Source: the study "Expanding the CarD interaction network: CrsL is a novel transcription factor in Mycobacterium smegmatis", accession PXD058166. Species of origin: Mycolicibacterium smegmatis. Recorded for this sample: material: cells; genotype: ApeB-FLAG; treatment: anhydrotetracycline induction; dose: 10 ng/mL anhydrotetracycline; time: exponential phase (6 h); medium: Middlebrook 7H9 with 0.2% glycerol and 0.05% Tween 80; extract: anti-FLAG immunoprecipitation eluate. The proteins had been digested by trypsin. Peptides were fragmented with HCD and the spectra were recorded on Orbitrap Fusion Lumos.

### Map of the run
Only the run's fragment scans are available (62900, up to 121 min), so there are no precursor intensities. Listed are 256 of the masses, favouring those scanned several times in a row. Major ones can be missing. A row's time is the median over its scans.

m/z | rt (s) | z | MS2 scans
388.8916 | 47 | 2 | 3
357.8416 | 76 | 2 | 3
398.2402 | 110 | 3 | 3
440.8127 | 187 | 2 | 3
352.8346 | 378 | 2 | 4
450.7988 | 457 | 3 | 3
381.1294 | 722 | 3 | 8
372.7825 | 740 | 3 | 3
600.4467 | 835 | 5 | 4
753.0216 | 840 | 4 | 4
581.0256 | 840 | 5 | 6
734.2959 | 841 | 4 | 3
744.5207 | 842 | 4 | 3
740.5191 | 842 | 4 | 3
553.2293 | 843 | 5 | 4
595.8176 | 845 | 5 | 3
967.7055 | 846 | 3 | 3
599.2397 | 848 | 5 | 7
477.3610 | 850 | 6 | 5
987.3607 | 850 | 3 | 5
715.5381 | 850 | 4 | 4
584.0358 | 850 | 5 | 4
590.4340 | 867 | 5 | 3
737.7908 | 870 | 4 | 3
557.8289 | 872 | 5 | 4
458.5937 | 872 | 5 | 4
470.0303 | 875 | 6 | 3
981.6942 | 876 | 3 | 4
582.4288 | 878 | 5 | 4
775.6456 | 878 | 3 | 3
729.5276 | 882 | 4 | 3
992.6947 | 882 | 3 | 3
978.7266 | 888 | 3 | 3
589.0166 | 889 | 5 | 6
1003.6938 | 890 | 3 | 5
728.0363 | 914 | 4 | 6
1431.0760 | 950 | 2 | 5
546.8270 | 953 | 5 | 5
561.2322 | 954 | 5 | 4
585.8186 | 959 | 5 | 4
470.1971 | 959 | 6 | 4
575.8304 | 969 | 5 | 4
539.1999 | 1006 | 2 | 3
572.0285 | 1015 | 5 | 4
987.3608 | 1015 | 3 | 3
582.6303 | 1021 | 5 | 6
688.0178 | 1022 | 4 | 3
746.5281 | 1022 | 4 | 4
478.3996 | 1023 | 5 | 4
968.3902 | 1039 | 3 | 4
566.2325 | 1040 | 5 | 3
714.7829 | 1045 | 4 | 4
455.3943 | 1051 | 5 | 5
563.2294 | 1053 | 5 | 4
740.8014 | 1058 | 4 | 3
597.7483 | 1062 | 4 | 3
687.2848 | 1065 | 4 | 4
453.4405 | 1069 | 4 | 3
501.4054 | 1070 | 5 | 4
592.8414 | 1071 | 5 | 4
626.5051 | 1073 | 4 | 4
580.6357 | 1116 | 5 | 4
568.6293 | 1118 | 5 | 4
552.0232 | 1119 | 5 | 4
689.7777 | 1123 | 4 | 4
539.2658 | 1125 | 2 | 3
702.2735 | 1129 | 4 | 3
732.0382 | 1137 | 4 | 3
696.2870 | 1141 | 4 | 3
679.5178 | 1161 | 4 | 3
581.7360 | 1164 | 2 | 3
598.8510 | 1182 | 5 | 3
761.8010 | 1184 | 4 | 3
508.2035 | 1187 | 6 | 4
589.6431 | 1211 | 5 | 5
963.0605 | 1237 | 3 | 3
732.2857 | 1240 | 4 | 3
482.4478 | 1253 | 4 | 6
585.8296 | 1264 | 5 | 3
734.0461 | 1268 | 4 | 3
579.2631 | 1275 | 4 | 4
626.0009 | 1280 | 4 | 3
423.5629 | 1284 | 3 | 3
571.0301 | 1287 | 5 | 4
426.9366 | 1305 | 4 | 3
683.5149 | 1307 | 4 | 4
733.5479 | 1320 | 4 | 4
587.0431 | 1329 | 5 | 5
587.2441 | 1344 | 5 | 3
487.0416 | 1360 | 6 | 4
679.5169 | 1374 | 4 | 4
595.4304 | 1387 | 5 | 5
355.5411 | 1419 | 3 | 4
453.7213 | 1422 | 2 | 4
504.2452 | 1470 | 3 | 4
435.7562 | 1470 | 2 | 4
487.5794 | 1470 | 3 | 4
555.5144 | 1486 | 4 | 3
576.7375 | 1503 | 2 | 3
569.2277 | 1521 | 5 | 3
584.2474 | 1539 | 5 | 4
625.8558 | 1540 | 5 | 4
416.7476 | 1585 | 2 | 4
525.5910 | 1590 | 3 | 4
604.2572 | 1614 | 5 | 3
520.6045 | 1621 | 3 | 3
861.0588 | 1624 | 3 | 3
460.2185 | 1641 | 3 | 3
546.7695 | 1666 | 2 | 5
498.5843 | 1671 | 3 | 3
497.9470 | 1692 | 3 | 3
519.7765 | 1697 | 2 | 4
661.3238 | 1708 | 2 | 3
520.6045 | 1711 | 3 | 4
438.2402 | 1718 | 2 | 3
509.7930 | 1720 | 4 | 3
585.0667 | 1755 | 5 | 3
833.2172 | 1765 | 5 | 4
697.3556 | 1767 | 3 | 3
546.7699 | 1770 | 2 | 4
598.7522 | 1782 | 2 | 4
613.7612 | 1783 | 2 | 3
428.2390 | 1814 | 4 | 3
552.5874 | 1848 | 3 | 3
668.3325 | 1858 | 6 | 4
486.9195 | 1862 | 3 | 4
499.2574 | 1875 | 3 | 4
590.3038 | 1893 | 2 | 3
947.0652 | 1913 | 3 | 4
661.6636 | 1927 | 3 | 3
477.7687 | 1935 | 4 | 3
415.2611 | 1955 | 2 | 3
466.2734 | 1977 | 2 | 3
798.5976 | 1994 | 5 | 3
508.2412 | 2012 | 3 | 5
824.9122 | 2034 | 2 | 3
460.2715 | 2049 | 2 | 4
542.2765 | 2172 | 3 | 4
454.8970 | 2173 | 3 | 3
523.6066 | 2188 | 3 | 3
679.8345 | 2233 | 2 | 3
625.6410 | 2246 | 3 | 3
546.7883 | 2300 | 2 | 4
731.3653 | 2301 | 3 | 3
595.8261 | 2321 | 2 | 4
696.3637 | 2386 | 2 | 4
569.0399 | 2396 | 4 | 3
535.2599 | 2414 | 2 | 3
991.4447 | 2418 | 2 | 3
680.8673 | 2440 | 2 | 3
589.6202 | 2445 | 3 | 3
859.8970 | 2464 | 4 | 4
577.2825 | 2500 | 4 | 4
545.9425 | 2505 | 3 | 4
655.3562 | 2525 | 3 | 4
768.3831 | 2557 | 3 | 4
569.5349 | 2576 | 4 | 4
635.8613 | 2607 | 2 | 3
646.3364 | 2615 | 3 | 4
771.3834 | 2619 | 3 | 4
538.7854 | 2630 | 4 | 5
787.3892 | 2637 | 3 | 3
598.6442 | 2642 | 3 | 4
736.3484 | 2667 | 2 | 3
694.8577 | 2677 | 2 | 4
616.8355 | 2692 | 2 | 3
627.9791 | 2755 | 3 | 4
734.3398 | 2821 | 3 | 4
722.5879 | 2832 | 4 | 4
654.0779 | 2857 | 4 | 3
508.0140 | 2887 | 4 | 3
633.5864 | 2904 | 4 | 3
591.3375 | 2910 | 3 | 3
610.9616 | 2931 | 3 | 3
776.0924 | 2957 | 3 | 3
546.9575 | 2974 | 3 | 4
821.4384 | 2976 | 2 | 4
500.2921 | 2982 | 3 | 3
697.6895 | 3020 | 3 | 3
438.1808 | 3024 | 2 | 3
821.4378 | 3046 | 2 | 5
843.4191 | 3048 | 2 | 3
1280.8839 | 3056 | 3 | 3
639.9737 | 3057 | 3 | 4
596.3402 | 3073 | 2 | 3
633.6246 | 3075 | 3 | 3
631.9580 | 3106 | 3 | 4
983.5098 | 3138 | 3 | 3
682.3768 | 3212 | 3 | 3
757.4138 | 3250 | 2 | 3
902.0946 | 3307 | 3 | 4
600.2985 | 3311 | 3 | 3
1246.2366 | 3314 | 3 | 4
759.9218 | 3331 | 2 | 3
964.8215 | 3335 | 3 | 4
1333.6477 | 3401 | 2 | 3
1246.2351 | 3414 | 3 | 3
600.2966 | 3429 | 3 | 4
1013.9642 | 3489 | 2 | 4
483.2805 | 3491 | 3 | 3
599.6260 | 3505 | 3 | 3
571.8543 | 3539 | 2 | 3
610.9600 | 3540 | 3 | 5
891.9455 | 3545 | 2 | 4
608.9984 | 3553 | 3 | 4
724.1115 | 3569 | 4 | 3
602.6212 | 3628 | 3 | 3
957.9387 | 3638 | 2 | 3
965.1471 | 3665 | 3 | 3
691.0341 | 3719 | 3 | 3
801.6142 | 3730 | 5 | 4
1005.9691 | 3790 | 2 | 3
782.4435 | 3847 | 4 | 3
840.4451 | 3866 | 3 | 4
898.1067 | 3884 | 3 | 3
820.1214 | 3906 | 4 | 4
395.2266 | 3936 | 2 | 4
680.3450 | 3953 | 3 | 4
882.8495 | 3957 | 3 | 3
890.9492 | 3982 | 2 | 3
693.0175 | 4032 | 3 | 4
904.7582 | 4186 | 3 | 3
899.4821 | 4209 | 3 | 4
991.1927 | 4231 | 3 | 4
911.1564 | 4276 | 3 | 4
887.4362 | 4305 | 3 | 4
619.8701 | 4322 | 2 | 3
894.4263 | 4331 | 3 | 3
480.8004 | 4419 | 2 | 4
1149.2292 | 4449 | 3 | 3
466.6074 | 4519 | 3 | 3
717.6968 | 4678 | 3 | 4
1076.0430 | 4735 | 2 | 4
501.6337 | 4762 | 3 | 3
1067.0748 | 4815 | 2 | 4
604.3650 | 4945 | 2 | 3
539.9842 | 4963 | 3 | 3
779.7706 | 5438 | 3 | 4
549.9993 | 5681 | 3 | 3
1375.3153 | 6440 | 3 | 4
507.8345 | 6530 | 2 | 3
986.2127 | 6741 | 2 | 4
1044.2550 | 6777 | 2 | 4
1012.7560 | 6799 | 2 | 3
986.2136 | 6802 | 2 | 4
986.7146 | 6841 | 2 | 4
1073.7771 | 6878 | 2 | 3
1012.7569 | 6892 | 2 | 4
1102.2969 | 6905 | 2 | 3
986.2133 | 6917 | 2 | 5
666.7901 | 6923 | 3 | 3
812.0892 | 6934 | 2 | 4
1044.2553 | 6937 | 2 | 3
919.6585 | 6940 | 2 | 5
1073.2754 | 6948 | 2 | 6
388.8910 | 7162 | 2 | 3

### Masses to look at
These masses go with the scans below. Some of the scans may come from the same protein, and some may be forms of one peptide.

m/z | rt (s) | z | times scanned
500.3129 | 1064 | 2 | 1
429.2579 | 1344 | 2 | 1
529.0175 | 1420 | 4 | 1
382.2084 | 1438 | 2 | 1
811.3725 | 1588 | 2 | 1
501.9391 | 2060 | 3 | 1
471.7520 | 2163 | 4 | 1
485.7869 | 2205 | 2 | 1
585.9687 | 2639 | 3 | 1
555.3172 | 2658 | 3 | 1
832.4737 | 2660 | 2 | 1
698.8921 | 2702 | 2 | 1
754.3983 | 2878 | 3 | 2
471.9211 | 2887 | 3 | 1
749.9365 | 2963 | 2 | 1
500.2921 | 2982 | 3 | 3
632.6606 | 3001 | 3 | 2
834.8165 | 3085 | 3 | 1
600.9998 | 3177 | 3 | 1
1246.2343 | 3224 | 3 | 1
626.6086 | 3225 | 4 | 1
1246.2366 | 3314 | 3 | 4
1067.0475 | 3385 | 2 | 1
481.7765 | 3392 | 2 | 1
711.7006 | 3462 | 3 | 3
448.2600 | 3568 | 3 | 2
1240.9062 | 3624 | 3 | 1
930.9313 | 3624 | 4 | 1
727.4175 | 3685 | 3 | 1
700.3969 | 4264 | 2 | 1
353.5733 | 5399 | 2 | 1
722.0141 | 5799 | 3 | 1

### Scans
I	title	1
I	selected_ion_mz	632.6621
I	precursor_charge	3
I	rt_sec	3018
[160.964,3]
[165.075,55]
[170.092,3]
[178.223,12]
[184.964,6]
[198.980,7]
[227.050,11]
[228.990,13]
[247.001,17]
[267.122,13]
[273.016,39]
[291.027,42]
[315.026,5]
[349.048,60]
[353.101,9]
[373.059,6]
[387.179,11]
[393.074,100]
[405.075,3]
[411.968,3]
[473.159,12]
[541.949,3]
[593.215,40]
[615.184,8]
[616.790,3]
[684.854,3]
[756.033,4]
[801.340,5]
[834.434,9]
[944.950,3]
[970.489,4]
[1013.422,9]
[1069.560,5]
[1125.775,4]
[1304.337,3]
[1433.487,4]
Best match: VEEGIEGLVHISELSER (90%)
Source protein: Small ribosomal subunit protein bS1 (rpsA, A0QYY6)
Fragment matches:
mz,ion
684.85,y12²⁺
834.43,y15²⁺
970.49,y8
1069.56,y9

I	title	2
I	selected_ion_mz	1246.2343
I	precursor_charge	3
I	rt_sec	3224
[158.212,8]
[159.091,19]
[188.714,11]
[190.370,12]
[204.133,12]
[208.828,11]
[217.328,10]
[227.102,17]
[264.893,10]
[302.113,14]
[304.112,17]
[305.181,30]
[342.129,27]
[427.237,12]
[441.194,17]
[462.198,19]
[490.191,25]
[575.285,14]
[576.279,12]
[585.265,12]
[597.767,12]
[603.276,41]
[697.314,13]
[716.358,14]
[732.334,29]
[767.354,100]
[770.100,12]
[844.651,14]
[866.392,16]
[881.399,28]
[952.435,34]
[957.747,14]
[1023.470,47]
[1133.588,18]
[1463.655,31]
Best match: TSDWIIDM(+15.99)GPEGGAGGGTVVAQGTPEDVAANPDSYTGK (90%)
Source protein: UvrABC system protein A (uvrA, A0QYW4)
Fragment matches:
mz,ion
159.09,immonium W
204.13,y2
227.10,int PE
302.11,int DW
304.11,b3
305.18,y3
342.13,int PED
441.19,int PEDV
462.20,a4
490.19,b4
585.27,b5-H2O
603.28,b5
716.36,b6
732.33,y14²⁺
767.35,y7
866.39,y17-H2O²⁺
881.40,y8
952.44,y9
1023.47,y10
1463.66,y14

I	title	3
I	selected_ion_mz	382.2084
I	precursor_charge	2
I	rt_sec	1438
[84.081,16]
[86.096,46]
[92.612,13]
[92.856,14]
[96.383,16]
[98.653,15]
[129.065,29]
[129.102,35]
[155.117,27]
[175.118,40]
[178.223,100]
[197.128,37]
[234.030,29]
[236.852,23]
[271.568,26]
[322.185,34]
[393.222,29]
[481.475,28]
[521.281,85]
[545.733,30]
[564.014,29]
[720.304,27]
Best match: none found

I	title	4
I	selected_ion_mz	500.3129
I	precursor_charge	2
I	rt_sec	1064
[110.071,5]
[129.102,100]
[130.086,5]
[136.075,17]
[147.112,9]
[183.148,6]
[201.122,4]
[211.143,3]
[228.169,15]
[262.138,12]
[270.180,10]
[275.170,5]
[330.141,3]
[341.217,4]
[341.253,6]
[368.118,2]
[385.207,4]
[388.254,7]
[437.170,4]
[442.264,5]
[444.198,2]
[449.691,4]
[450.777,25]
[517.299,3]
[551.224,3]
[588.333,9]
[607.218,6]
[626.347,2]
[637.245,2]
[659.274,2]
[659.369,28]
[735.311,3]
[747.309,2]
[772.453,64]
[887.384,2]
Best match: VKLAAELQK (99%)
Source protein: UvrABC system protein A (uvrA, A0QYW4)
Fragment matches:
mz,ion
129.10,y1-H2O
130.09,y1-NH3
147.11,y1
211.14,b2-NH3
228.17,b2
275.17,y2
341.25,b3
385.21,int LAAE
388.25,y3
442.26,y8-NH3²⁺
450.78,y8²⁺
517.30,y4
588.33,y5
659.37,y6
772.45,y7

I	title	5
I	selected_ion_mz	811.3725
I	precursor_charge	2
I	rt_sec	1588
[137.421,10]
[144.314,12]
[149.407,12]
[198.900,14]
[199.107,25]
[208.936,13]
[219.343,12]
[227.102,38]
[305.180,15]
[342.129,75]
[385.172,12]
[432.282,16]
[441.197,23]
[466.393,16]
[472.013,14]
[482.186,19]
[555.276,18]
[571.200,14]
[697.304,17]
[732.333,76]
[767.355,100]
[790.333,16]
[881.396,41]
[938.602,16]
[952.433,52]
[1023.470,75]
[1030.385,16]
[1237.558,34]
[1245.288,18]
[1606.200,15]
Relative to scan 2, the neutral mass is about 2114.95 Da lighter. Shared peaks include that scan's y3, y7, y8, y10 and y14²⁺.
Best match: GTPEDVAANPDSYTGK (99%)
Source protein: UvrABC system protein A (uvrA, A0QYW4)
Fragment matches:
mz,ion
199.11,int TP
227.10,int PE
305.18,y3
342.13,int PED
385.17,b4
441.20,y8²⁺
482.19,b5-H2O
555.28,y5
732.33,y14²⁺
767.36,y7
881.40,y8
952.43,b10
1023.47,y10
1237.56,y12

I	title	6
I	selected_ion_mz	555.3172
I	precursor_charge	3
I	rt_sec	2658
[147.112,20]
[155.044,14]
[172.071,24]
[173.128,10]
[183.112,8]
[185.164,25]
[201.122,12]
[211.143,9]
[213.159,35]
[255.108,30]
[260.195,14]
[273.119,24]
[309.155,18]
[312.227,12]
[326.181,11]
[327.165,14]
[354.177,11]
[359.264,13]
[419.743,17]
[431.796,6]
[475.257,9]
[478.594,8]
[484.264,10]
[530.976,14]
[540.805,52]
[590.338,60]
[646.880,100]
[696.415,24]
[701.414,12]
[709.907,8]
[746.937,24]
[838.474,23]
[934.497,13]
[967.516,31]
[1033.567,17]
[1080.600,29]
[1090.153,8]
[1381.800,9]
Best match: GNTVIVIEHNLDVIK (99%)
Source protein: UvrABC system protein A (uvrA, A0QYW4)
Fragment matches:
mz,ion
147.11,y1
155.04,b2-NH3
172.07,b2
173.13,int TV-CO
183.11,int TV-H2O
185.16,int VI-CO
201.12,int TV
213.16,int VI
255.11,b3-H2O
260.20,y2
273.12,b3
312.23,int VIV
354.18,b4-H2O
359.26,y3
419.74,y7²⁺
475.26,y8-H2O²⁺
484.26,y8²⁺
540.81,y9²⁺
590.34,y10²⁺
646.88,y11²⁺
696.42,y12²⁺
701.41,y6
746.94,y13²⁺
838.47,y7
967.52,y8
1080.60,y9

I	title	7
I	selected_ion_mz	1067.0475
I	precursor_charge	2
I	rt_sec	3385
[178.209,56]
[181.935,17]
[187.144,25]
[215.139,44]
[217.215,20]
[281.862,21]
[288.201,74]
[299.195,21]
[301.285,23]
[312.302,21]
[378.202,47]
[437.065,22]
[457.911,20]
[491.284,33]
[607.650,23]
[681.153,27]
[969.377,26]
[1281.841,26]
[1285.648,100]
Best match: TIYILDEPTTGLHFEDIR (90%)
Source protein: UvrABC system protein A (uvrA, A0QYW4)
Fragment matches:
mz,ion
187.14,a2
215.14,b2
288.20,y2
378.20,b3
491.28,b4
1285.65,y11

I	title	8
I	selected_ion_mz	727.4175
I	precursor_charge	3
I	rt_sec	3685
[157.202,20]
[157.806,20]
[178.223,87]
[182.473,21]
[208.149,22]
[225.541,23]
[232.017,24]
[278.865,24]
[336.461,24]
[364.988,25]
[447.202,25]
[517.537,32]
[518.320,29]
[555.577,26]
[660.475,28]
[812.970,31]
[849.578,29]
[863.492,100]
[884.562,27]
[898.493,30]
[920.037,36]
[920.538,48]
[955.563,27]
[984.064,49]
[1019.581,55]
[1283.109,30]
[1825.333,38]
Best match: AAAGALTDLVSAGRIPSLLVER (90%)
Source protein: Lhr helicase/ probable uracil glycosylase (lhr, A0QT91)
Fragment matches:
mz,ion
812.97,y15²⁺
863.49,y16²⁺
920.04,y17²⁺
920.54,y17²⁺ M+1
984.06,y19²⁺
1019.58,y20²⁺

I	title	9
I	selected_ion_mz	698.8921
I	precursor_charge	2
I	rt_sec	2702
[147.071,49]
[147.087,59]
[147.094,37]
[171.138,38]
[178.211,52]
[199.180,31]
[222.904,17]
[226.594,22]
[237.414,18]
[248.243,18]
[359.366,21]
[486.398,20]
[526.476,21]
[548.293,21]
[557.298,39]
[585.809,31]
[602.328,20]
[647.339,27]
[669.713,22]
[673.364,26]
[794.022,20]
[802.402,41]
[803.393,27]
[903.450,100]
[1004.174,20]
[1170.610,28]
Best match: LLGPLTEADIAQR (99%)
Source protein: Lhr helicase/ probable uracil glycosylase (lhr, A0QT91)
Fragment matches:
mz,ion
199.18,a2
548.29,y10-H2O²⁺
557.30,y10²⁺
585.81,y11²⁺
602.33,y5
673.36,y6
802.40,y7
903.45,y8
1170.61,y11

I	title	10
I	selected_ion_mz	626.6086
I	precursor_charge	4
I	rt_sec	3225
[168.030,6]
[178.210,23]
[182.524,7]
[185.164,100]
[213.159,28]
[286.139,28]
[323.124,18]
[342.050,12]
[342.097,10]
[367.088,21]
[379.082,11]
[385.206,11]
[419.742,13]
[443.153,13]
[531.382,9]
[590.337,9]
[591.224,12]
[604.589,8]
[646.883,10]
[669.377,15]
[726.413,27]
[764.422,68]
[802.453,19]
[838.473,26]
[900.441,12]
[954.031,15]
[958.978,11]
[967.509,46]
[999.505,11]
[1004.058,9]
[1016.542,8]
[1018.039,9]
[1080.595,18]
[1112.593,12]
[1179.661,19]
Compared with scan 6, the neutral mass is about 839.48 Da heavier. The peaks in common include scan 6's y7, y7²⁺, y8, y9, y10²⁺ and y11²⁺. Moved by the same mass: that scan's b3 to 1112.59 (b11 here).
Best match: VIN(+0.98)GLVDKGNTVIVIEHNLDVIK (85%)
Source protein: UvrABC system protein A (uvrA, A0QYW4)
Fragment matches:
mz,ion
185.16,a2
213.16,b2
286.14,int IN(+0.98)G
385.21,b4
419.74,y7²⁺
590.34,y10²⁺
646.88,y11²⁺
669.38,y18³⁺
764.42,y21³⁺
838.47,y7
954.03,y17²⁺
967.51,y8
1080.60,y9
1112.59,b11
1179.66,y10

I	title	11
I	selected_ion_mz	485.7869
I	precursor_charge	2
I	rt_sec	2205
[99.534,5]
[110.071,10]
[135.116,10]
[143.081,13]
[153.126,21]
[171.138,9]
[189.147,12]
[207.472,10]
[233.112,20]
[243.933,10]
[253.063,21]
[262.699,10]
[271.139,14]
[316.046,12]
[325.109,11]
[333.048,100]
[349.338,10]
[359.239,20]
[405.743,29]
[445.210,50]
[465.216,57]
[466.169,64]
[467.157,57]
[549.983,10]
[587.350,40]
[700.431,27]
Best match: AAQLLDIAR (98%)
Source protein: Lhr helicase/ probable uracil glycosylase (lhr, A0QT91)
Fragment matches:
mz,ion
143.08,b2
271.14,b3
359.24,y3
405.74,y7-H2O²⁺
587.35,y5
700.43,y6

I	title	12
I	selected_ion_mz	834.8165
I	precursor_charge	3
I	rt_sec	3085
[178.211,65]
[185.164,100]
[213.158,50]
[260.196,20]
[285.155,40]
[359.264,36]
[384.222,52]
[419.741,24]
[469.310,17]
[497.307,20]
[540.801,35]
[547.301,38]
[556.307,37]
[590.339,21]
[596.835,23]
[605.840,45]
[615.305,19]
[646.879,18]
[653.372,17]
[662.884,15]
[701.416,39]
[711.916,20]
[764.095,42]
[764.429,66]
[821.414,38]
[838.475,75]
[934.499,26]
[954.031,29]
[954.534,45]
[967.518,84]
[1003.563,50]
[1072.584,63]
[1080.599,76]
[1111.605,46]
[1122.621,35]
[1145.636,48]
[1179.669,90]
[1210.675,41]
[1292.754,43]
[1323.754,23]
Relative to scan 10, this peptide measures about 0.98 Da lighter. The peaks in common include scan 10's y7, y7²⁺, y8, y9, y10, y10²⁺, y11²⁺ and y17²⁺. Shifted by that mass, divided by the ion's charge: scan 10's b4 to 384.22, b11 to 1111.61, y21³⁺ to 764.10.
Best match: VINGLVDKGNTVIVIEHNLDVIK (99%)
Source protein: UvrABC system protein A (uvrA, A0QYW4)
Fragment matches:
mz,ion
185.16,a2
213.16,b2
260.20,y2
285.16,int ING
359.26,y3
384.22,b4
419.74,y7²⁺
469.31,a5
497.31,b5
540.80,y9²⁺
547.30,b11-H2O²⁺
556.31,b11²⁺
590.34,y10²⁺
596.84,b12-H2O²⁺
605.84,b12²⁺
646.88,y11²⁺
653.37,b13-H2O²⁺
701.42,y6
711.92,b14²⁺
764.10,y21³⁺
764.43,y21³⁺ M+1
838.48,y7
954.03,y17²⁺
954.53,y17²⁺ M+1
967.52,y8
1003.56,y18²⁺
1072.58,b20²⁺
1080.60,y9
1111.61,b11
1145.64,y21²⁺
1179.67,y10
1210.68,b12
1292.75,y11
1323.75,b13

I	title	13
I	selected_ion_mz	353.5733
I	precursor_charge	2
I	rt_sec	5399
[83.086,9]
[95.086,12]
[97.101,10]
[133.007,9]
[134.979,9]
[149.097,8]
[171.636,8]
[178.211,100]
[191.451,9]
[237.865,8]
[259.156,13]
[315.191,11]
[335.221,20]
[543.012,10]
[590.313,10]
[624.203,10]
Best match: unidentified

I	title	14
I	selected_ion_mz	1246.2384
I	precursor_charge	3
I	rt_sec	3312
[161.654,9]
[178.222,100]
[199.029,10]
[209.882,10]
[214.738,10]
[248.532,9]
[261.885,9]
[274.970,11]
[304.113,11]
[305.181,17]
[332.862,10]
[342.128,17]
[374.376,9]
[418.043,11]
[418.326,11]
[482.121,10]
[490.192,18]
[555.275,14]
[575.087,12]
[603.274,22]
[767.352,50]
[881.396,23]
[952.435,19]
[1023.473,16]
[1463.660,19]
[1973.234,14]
The same precursor as scan 2. Shared peaks include scan 2's b4, b5, y3, y7, y8, y9, y10 and y14.
Best match: TSDWIIDM(+15.99)GPEGGAGGGTVVAQGTPEDVAANPDSYTGK (90%)
Source protein: UvrABC system protein A (uvrA, A0QYW4)
Fragment matches:
mz,ion
304.11,b3
305.18,y3
342.13,int PED
490.19,b4
555.28,y5
603.27,b5
767.35,y7
881.40,y8
952.44,y9
1023.47,y10
1463.66,y14

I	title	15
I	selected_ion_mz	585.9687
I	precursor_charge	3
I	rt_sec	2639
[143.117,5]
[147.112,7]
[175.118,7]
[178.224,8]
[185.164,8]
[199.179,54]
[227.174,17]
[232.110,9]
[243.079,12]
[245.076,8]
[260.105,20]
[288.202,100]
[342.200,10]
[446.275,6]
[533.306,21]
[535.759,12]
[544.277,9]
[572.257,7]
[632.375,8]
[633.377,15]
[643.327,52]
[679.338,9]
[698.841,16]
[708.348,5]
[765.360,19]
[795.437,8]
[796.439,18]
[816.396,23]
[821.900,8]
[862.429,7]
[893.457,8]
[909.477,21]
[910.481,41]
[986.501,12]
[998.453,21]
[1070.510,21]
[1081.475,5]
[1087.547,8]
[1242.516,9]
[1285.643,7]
Best match: ILDEPTTGLHFEDIR (99%)
Source protein: UvrABC system protein A (uvrA, A0QYW4)
Fragment matches:
mz,ion
175.12,y1
199.18,a2
227.17,b2
245.08,int DE
288.20,y2
342.20,b3
535.76,y9-NH3²⁺
544.28,y9²⁺
643.33,y11²⁺
679.34,y5
698.84,y12-H2O²⁺
765.36,y13²⁺
816.40,y6
821.90,y14²⁺
986.50,y8
1070.51,y9-NH3
1087.55,y9
1285.64,y11

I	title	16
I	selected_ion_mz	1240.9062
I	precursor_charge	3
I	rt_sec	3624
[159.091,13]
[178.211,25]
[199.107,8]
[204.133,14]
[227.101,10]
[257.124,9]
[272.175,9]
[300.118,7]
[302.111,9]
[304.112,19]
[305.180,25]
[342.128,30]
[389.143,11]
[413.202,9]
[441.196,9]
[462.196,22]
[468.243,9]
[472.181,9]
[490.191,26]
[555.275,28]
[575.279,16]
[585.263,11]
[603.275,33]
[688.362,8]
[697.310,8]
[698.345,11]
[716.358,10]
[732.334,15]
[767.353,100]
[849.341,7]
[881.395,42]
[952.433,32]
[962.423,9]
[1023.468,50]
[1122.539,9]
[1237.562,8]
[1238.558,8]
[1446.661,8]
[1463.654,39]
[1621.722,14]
Relative to scan 2, this peptide measures about 15.98 Da lighter. Shared peaks include scan 2's y2, y3, y7, y8, y9, y10, y14 and y14²⁺.
Best match: TSDWIIDMGPEGGAGGGTVVAQGTPEDVAANPDSYTGK (90%)
Source protein: UvrABC system protein A (uvrA, A0QYW4)
Fragment matches:
mz,ion
159.09,immonium W
199.11,int TP
204.13,y2
227.10,int PE
257.12,int AQG
300.12,int PDS
302.11,int DW
304.11,b3
305.18,y3
342.13,int PED
389.14,int SDW
441.20,int PEDV
462.20,a4
468.24,y4
472.18,b4-H2O
490.19,b4
555.28,y5
575.28,a5
585.26,b5-H2O
603.28,b5
688.36,a6
698.35,b6-H2O
716.36,b6
732.33,y14²⁺
767.35,y7
881.40,y8
952.43,y9
962.42,b8
1023.47,y10
1122.54,y11
1237.56,y12
1238.56,y12 M+1
1463.65,y14
1621.72,y16

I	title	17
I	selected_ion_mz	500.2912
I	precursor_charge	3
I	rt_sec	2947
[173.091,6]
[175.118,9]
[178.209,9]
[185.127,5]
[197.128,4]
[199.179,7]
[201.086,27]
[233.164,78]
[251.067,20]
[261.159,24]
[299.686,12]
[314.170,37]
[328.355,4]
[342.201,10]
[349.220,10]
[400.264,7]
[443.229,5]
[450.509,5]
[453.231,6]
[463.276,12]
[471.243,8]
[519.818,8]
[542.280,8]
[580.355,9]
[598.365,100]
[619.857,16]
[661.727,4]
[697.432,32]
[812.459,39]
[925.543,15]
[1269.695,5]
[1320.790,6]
Best match: FLAELLDVPTPKR (99%)
Source protein: UvrABC system protein A (uvrA, A0QYW4)
Fragment matches:
mz,ion
173.09,int AE-CO
175.12,y1
185.13,int LA
197.13,int VP
201.09,int AE
233.16,a2
261.16,b2
299.69,y5²⁺
314.17,int LAE
342.20,int LLD
349.22,y6²⁺
400.26,y3
443.23,b4-H2O
463.28,y8²⁺
471.24,int ELLD
519.82,y9²⁺
580.36,y5-H2O
598.37,y5
619.86,y11²⁺
697.43,y6
812.46,y7
925.54,y8

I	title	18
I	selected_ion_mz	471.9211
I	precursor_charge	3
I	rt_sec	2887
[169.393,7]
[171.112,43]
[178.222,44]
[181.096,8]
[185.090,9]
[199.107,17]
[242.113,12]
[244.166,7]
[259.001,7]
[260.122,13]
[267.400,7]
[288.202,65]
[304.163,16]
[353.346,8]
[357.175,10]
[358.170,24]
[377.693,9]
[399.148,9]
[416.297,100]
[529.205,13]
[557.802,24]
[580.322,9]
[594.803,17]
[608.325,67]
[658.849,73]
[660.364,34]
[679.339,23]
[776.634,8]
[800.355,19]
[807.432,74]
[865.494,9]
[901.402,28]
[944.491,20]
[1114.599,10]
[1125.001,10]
Best match: PTTGLHFEDIRK (99%)
Source protein: UvrABC system protein A (uvrA, A0QYW4)
Fragment matches:
mz,ion
171.11,a2
181.10,b2-H2O
199.11,b2
242.11,int TTG-H2O
260.12,int TTG
304.16,b6²⁺
357.18,b4
377.69,b7²⁺
416.30,y3
529.21,int HFED
557.80,y9²⁺
608.33,y10²⁺
658.85,y11²⁺
660.36,y5
807.43,y6
944.49,y7
1114.60,y9

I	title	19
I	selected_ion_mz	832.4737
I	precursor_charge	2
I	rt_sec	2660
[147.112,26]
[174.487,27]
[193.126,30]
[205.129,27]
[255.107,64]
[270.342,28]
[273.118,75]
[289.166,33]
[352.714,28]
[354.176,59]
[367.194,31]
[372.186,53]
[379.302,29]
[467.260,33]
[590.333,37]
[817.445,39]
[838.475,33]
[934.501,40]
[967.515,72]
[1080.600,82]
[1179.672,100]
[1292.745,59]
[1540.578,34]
Same neutral mass as scan 6, in a different charge state and at about the same time. Shared peaks include scan 6's b3, y1, y7, y8, y9 and y10²⁺.
Best match: GNTVIVIEHNLDVIK (99%)
Source protein: UvrABC system protein A (uvrA, A0QYW4)
Fragment matches:
mz,ion
147.11,y1
255.11,b3-H2O
273.12,b3
354.18,b4-H2O
372.19,b4
467.26,b5-H2O
590.33,y10²⁺
838.48,y7
967.52,y8
1080.60,y9
1179.67,y10
1292.75,y11

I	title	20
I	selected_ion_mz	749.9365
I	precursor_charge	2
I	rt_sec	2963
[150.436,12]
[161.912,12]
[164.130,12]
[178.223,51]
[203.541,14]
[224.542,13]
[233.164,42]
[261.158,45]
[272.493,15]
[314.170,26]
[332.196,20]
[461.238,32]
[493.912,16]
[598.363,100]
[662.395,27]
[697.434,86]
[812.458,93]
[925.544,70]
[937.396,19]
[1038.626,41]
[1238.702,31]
The same neutral mass as scan 17, in a different charge state and at about the same time. Recurring here: that scan's b2, y5, y6, y7 and y8.
Best match: FLAELLDVPTPKR (99%)
Source protein: UvrABC system protein A (uvrA, A0QYW4)
Fragment matches:
mz,ion
233.16,a2
261.16,b2
314.17,int LAE
332.20,b3
461.24,b4
598.36,y5
697.43,y6
812.46,y7
925.54,y8
1038.63,y9
1238.70,y11

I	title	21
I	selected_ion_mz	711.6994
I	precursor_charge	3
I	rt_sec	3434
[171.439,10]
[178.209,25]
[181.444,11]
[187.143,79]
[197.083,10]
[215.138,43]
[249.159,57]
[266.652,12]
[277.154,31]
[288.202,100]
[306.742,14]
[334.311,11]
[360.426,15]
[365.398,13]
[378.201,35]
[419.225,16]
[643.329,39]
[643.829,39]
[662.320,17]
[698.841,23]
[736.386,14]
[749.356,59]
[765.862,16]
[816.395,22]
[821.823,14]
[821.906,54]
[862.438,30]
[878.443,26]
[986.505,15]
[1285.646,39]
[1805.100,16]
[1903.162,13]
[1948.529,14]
The same neutral mass as scan 7, in a different charge state. The peaks in common include that scan's b2, b3, y2 and y11.
Best match: TIYILDEPTTGLHFEDIR (90%)
Source protein: UvrABC system protein A (uvrA, A0QYW4)
Fragment matches:
mz,ion
187.14,a2
215.14,b2
249.16,int IY-CO
277.15,int IY
288.20,y2
378.20,b3
643.33,y11²⁺
643.83,y11²⁺ M+1
662.32,y5-NH3
698.84,y12-H2O²⁺
816.40,y6
821.91,y14²⁺
878.44,y15²⁺
986.51,y8
1285.65,y11

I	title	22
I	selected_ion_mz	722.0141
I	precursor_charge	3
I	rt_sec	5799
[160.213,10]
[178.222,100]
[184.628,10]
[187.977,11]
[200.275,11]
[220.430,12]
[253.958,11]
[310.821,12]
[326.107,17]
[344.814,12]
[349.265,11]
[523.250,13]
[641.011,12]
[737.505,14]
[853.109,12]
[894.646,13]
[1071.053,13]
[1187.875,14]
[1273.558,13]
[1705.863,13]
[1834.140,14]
Best match: unknown

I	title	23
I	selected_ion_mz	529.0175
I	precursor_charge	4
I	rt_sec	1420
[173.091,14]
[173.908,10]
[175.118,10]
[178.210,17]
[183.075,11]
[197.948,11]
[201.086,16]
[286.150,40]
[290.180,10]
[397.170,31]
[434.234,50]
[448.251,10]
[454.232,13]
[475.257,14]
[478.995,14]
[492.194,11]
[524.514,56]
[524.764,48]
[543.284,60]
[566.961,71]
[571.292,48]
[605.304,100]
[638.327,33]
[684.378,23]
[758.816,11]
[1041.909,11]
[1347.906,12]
Best match: EAVDAGDKDKASELLHATSR (90%)
Source protein: Small ribosomal subunit protein bS20 (rpsT, A0R102)
Fragment matches:
mz,ion
173.09,a2
175.12,y1
183.08,b2-H2O
201.09,b2
286.15,y5²⁺
397.17,b4-H2O
434.23,y4
454.23,y17⁴⁺
479.00,y18⁴⁺
524.51,precursor-H2O⁴⁺
524.76,precursor-NH3⁴⁺
543.28,y15³⁺
566.96,y16³⁺
571.29,y5
605.30,y17³⁺
638.33,y18³⁺
684.38,y6

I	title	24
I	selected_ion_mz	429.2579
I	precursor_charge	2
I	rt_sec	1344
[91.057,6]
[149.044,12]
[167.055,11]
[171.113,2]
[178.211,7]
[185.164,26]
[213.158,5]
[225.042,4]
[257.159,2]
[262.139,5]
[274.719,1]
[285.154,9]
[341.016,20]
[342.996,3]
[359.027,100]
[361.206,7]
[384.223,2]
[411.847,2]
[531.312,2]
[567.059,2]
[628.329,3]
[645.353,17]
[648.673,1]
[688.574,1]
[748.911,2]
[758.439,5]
Best match: VINGLVDK (99%)
Source protein: UvrABC system protein A (uvrA, A0QYW4)
Fragment matches:
mz,ion
185.16,a2
213.16,b2
262.14,y2
285.15,int ING
361.21,y3
384.22,b4
531.31,y5
628.33,y6-NH3
645.35,y6
758.44,y7

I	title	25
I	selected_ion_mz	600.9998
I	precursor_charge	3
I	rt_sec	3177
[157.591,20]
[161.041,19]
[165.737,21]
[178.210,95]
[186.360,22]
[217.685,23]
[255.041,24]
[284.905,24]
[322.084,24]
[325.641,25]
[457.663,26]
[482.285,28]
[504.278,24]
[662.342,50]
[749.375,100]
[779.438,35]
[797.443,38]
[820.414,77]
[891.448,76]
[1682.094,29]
Best match: LGTAAIAAGALAASSADLTR (90%)
Source protein: Tryptophan-rich sensory protein (MSMEG_1131, A0QRI7)
Fragment matches:
mz,ion
504.28,y4
662.34,y6
749.38,y7
779.44,b10-H2O
797.44,b10
820.41,y8
891.45,y9

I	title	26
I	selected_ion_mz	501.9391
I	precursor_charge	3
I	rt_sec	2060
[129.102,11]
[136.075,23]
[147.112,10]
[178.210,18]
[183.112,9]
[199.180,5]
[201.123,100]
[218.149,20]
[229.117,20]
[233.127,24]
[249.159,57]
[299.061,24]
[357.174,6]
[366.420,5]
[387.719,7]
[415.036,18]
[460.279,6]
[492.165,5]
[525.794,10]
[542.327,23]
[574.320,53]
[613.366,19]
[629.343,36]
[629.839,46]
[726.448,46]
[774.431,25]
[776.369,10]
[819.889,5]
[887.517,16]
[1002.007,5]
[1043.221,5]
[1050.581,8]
Best match: DLQPYIGKEIEAK (99%)
Source protein: Small ribosomal subunit protein bS1 (rpsA, A0QYY6)
Fragment matches:
mz,ion
129.10,y1-H2O
136.08,immonium Y
147.11,y1
201.12,a2
218.15,y2
229.12,b2
357.17,b3
387.72,y7²⁺
460.28,y4
525.79,y9²⁺
574.32,y10²⁺
629.34,y11-H2O²⁺
629.84,y11-NH3²⁺
774.43,y7
887.52,y8
1050.58,y9

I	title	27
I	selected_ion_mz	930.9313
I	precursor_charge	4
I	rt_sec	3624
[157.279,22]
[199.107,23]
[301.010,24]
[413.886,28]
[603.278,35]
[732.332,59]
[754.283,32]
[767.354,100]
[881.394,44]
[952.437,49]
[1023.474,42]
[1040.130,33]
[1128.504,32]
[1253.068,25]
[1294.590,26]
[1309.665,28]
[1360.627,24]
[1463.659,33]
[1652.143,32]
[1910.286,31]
Same neutral mass as scan 16, in a different charge state and at about the same time. The peaks in common include scan 16's b5, y7, y8, y9, y10, y14 and y14²⁺.
Best match: TSDWIIDMGPEGGAGGGTVVAQGTPEDVAANPDSYTGK (60%)
Source protein: UvrABC system protein A (uvrA, A0QYW4), if the peptide is right
Fragment matches:
mz,ion
199.11,int TP
603.28,b5
732.33,y14²⁺
767.35,y7
881.39,y8
952.44,y9
1023.47,y10
1294.59,y28-NH3²⁺
1463.66,y14

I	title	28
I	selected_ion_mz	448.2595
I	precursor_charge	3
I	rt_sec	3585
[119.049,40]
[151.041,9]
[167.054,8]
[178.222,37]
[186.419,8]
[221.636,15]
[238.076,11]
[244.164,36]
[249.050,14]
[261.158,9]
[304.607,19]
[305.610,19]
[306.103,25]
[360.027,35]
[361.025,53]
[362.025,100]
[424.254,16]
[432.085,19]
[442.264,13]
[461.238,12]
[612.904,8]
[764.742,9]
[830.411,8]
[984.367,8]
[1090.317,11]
Compared with scan 17, this peptide measures about 156.10 Da lighter. Shared peaks include scan 17's b2. Moved by the same mass, divided by the ion's charge: scan 17's y3 to 244.16 (y2 here), y5 to 442.26 (y4 here), y5²⁺ to 221.64 (y4²⁺ here).
Best match: FLAELLDVPTPK (90%)
Source protein: UvrABC system protein A (uvrA, A0QYW4)
Fragment matches:
mz,ion
221.64,y4²⁺
244.16,y2
261.16,b2
424.25,y4-H2O
442.26,y4
461.24,b4

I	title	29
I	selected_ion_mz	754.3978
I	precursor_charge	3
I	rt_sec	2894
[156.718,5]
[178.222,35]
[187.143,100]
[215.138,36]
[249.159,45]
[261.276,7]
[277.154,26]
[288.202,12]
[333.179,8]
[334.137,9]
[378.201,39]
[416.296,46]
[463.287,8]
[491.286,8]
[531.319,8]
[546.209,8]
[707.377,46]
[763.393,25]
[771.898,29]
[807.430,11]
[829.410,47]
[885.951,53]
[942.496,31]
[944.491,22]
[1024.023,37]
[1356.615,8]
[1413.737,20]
Relative to scan 7, the neutral mass is about 128.09 Da heavier. The peaks in common include scan 7's b2, b3 and b4. Moved by the same mass: scan 7's y2 to 416.30 (y3 here), y11 to 1413.74 (y12 here).
Best match: TIYILDEPTTGLHFEDIRK (99%)
Source protein: UvrABC system protein A (uvrA, A0QYW4)
Fragment matches:
mz,ion
187.14,a2
215.14,b2
249.16,int IY-CO
277.15,int IY
378.20,b3
416.30,y3
463.29,a4
491.29,b4
531.32,y4
707.38,y12²⁺
771.90,y13²⁺
807.43,y6
829.41,y14²⁺
885.95,y15²⁺
942.50,y16²⁺
944.49,y7
1024.02,y17²⁺
1413.74,y12

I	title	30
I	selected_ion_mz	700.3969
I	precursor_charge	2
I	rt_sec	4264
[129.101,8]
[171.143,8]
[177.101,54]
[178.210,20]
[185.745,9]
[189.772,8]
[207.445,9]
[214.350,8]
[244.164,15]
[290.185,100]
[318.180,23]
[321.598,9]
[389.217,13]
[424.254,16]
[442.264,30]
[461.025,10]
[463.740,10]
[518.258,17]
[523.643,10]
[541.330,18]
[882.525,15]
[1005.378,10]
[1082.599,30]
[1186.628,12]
Relative to scan 28, this peptide measures about 57.02 Da heavier. The peaks in common include scan 28's y2 and y4. Moved by the same mass: that scan's b2 to 318.18, b4 to 518.26.
Best match: (+57.02)-FLAELLDVPTPK (70%)
Source protein: UvrABC system protein A (uvrA, A0QYW4), if the peptide is right
Fragment matches:
mz,ion
129.10,y1-H2O
177.10,a1
244.16,y2
290.19,a2
318.18,b2
389.22,b3
424.25,y4-H2O
442.26,y4
518.26,b4
541.33,y5
882.53,y8
1082.60,y10

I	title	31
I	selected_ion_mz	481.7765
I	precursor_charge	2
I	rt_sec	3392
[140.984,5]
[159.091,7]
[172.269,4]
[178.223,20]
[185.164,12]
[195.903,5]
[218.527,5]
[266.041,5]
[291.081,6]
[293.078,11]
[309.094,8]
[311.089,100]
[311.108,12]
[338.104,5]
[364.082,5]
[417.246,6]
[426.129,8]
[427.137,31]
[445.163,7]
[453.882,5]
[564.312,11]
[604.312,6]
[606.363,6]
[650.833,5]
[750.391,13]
Best match: LVWFLER (80%)
Source protein: Lhr helicase/ probable uracil glycosylase (lhr, A0QT91), if the peptide is right
Fragment matches:
mz,ion
159.09,immonium W
185.16,a2
417.25,y3
564.31,y4
750.39,y5

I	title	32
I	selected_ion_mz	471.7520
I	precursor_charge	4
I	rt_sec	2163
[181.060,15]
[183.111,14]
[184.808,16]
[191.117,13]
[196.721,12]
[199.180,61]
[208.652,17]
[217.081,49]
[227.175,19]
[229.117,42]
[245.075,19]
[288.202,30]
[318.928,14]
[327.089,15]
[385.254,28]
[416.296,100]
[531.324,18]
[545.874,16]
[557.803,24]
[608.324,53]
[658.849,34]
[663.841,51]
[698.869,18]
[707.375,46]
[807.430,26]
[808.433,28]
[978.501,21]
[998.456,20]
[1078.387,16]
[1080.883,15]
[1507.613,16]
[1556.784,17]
Relative to scan 15, the neutral mass is about 128.09 Da heavier. Shared peaks include scan 15's b2. Moved by the same mass, divided by the ion's charge: scan 15's y2 to 416.30 (y3 here), y5 to 807.43 (y6 here), y9²⁺ to 608.32 (y10²⁺ here), y11²⁺ to 707.38 (y12²⁺ here).
Best match: ILDEPTTGLHFEDIRK (99%)
Source protein: UvrABC system protein A (uvrA, A0QYW4)
Fragment matches:
mz,ion
199.18,a2
208.65,y3²⁺
217.08,int DE-CO
227.18,b2
229.12,int LD
245.08,int DE
416.30,y3
531.32,y4
557.80,y9²⁺
608.32,y10²⁺
658.85,y11²⁺
707.38,y12²⁺
807.43,y6

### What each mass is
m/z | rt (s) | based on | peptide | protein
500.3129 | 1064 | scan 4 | VKLAAELQK | uvrA
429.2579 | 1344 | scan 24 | VINGLVDK | uvrA
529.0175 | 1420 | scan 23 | EAVDAGDKDKASELLHATSR | rpsT
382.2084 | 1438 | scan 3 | no label | -
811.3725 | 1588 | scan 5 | GTPEDVAANPDSYTGK | uvrA
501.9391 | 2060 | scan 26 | DLQPYIGKEIEAK | rpsA
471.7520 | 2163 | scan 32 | ILDEPTTGLHFEDIRK | uvrA
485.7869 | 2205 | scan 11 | AAQLLDIAR | lhr
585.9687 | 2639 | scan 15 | ILDEPTTGLHFEDIR | uvrA
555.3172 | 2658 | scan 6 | GNTVIVIEHNLDVIK | uvrA
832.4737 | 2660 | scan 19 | GNTVIVIEHNLDVIK | uvrA
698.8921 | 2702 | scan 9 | LLGPLTEADIAQR | lhr
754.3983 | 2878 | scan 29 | TIYILDEPTTGLHFEDIRK | uvrA
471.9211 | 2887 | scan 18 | PTTGLHFEDIRK | uvrA
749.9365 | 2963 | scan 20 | FLAELLDVPTPKR | uvrA
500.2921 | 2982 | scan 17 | FLAELLDVPTPKR | uvrA
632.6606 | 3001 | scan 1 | VEEGIEGLVHISELSER | rpsA
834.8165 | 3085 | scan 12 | VINGLVDKGNTVIVIEHNLDVIK | uvrA
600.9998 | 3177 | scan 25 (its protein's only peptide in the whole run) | LGTAAIAAGALAASSADLTR | Tryptophan-rich sensory protein (A0QRI7) (rests on one peptide)
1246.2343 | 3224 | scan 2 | TSDWIIDM(+15.99)GPEGGAGGGTVVAQGTPEDVAANPDSYTGK | uvrA
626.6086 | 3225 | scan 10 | VIN(+0.98)GLVDKGNTVIVIEHNLDVIK | uvrA
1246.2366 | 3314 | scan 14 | TSDWIIDM(+15.99)GPEGGAGGGTVVAQGTPEDVAANPDSYTGK | uvrA
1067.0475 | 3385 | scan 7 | TIYILDEPTTGLHFEDIR | uvrA
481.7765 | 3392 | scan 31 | LVWFLER (uncertain) | lhr, if the peptide is right
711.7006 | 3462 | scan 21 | TIYILDEPTTGLHFEDIR | uvrA
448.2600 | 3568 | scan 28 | FLAELLDVPTPK | uvrA
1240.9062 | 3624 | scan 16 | TSDWIIDMGPEGGAGGGTVVAQGTPEDVAANPDSYTGK | uvrA
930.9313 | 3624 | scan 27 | TSDWIIDMGPEGGAGGGTVVAQGTPEDVAANPDSYTGK (uncertain) | uvrA, if the peptide is right
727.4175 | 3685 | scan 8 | AAAGALTDLVSAGRIPSLLVER | lhr
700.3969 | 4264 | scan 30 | (+57.02)-FLAELLDVPTPK (uncertain) | uvrA, if the peptide is right
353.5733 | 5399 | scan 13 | no label | -
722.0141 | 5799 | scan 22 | no label | -

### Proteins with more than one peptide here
- Scans 1 and 26: 2 peptides of Small ribosomal subunit protein bS1 (rpsA, A0QYY6). These scans cover residues 160-172 and 313-329 of its 479 residues.
- Scans 2, 4, 5, 6, 7, 10, 12, 14, 15, 16, 17, 18, 19, 20, 21, 24, 28, 29 and 32: 13 peptides of UvrABC system protein A (uvrA, A0QYW4). These scans cover residues 848-856, 862-880 and 884-957 of its 964 residues. Scans 27 and 30 may belong here too.
- Scans 8, 9 and 11: 3 peptides of Lhr helicase/ probable uracil glycosylase (lhr, A0QT91). These scans cover residues 787-795, 926-938 and 1449-1470 of its 1507 residues. Scan 31 may belong here too.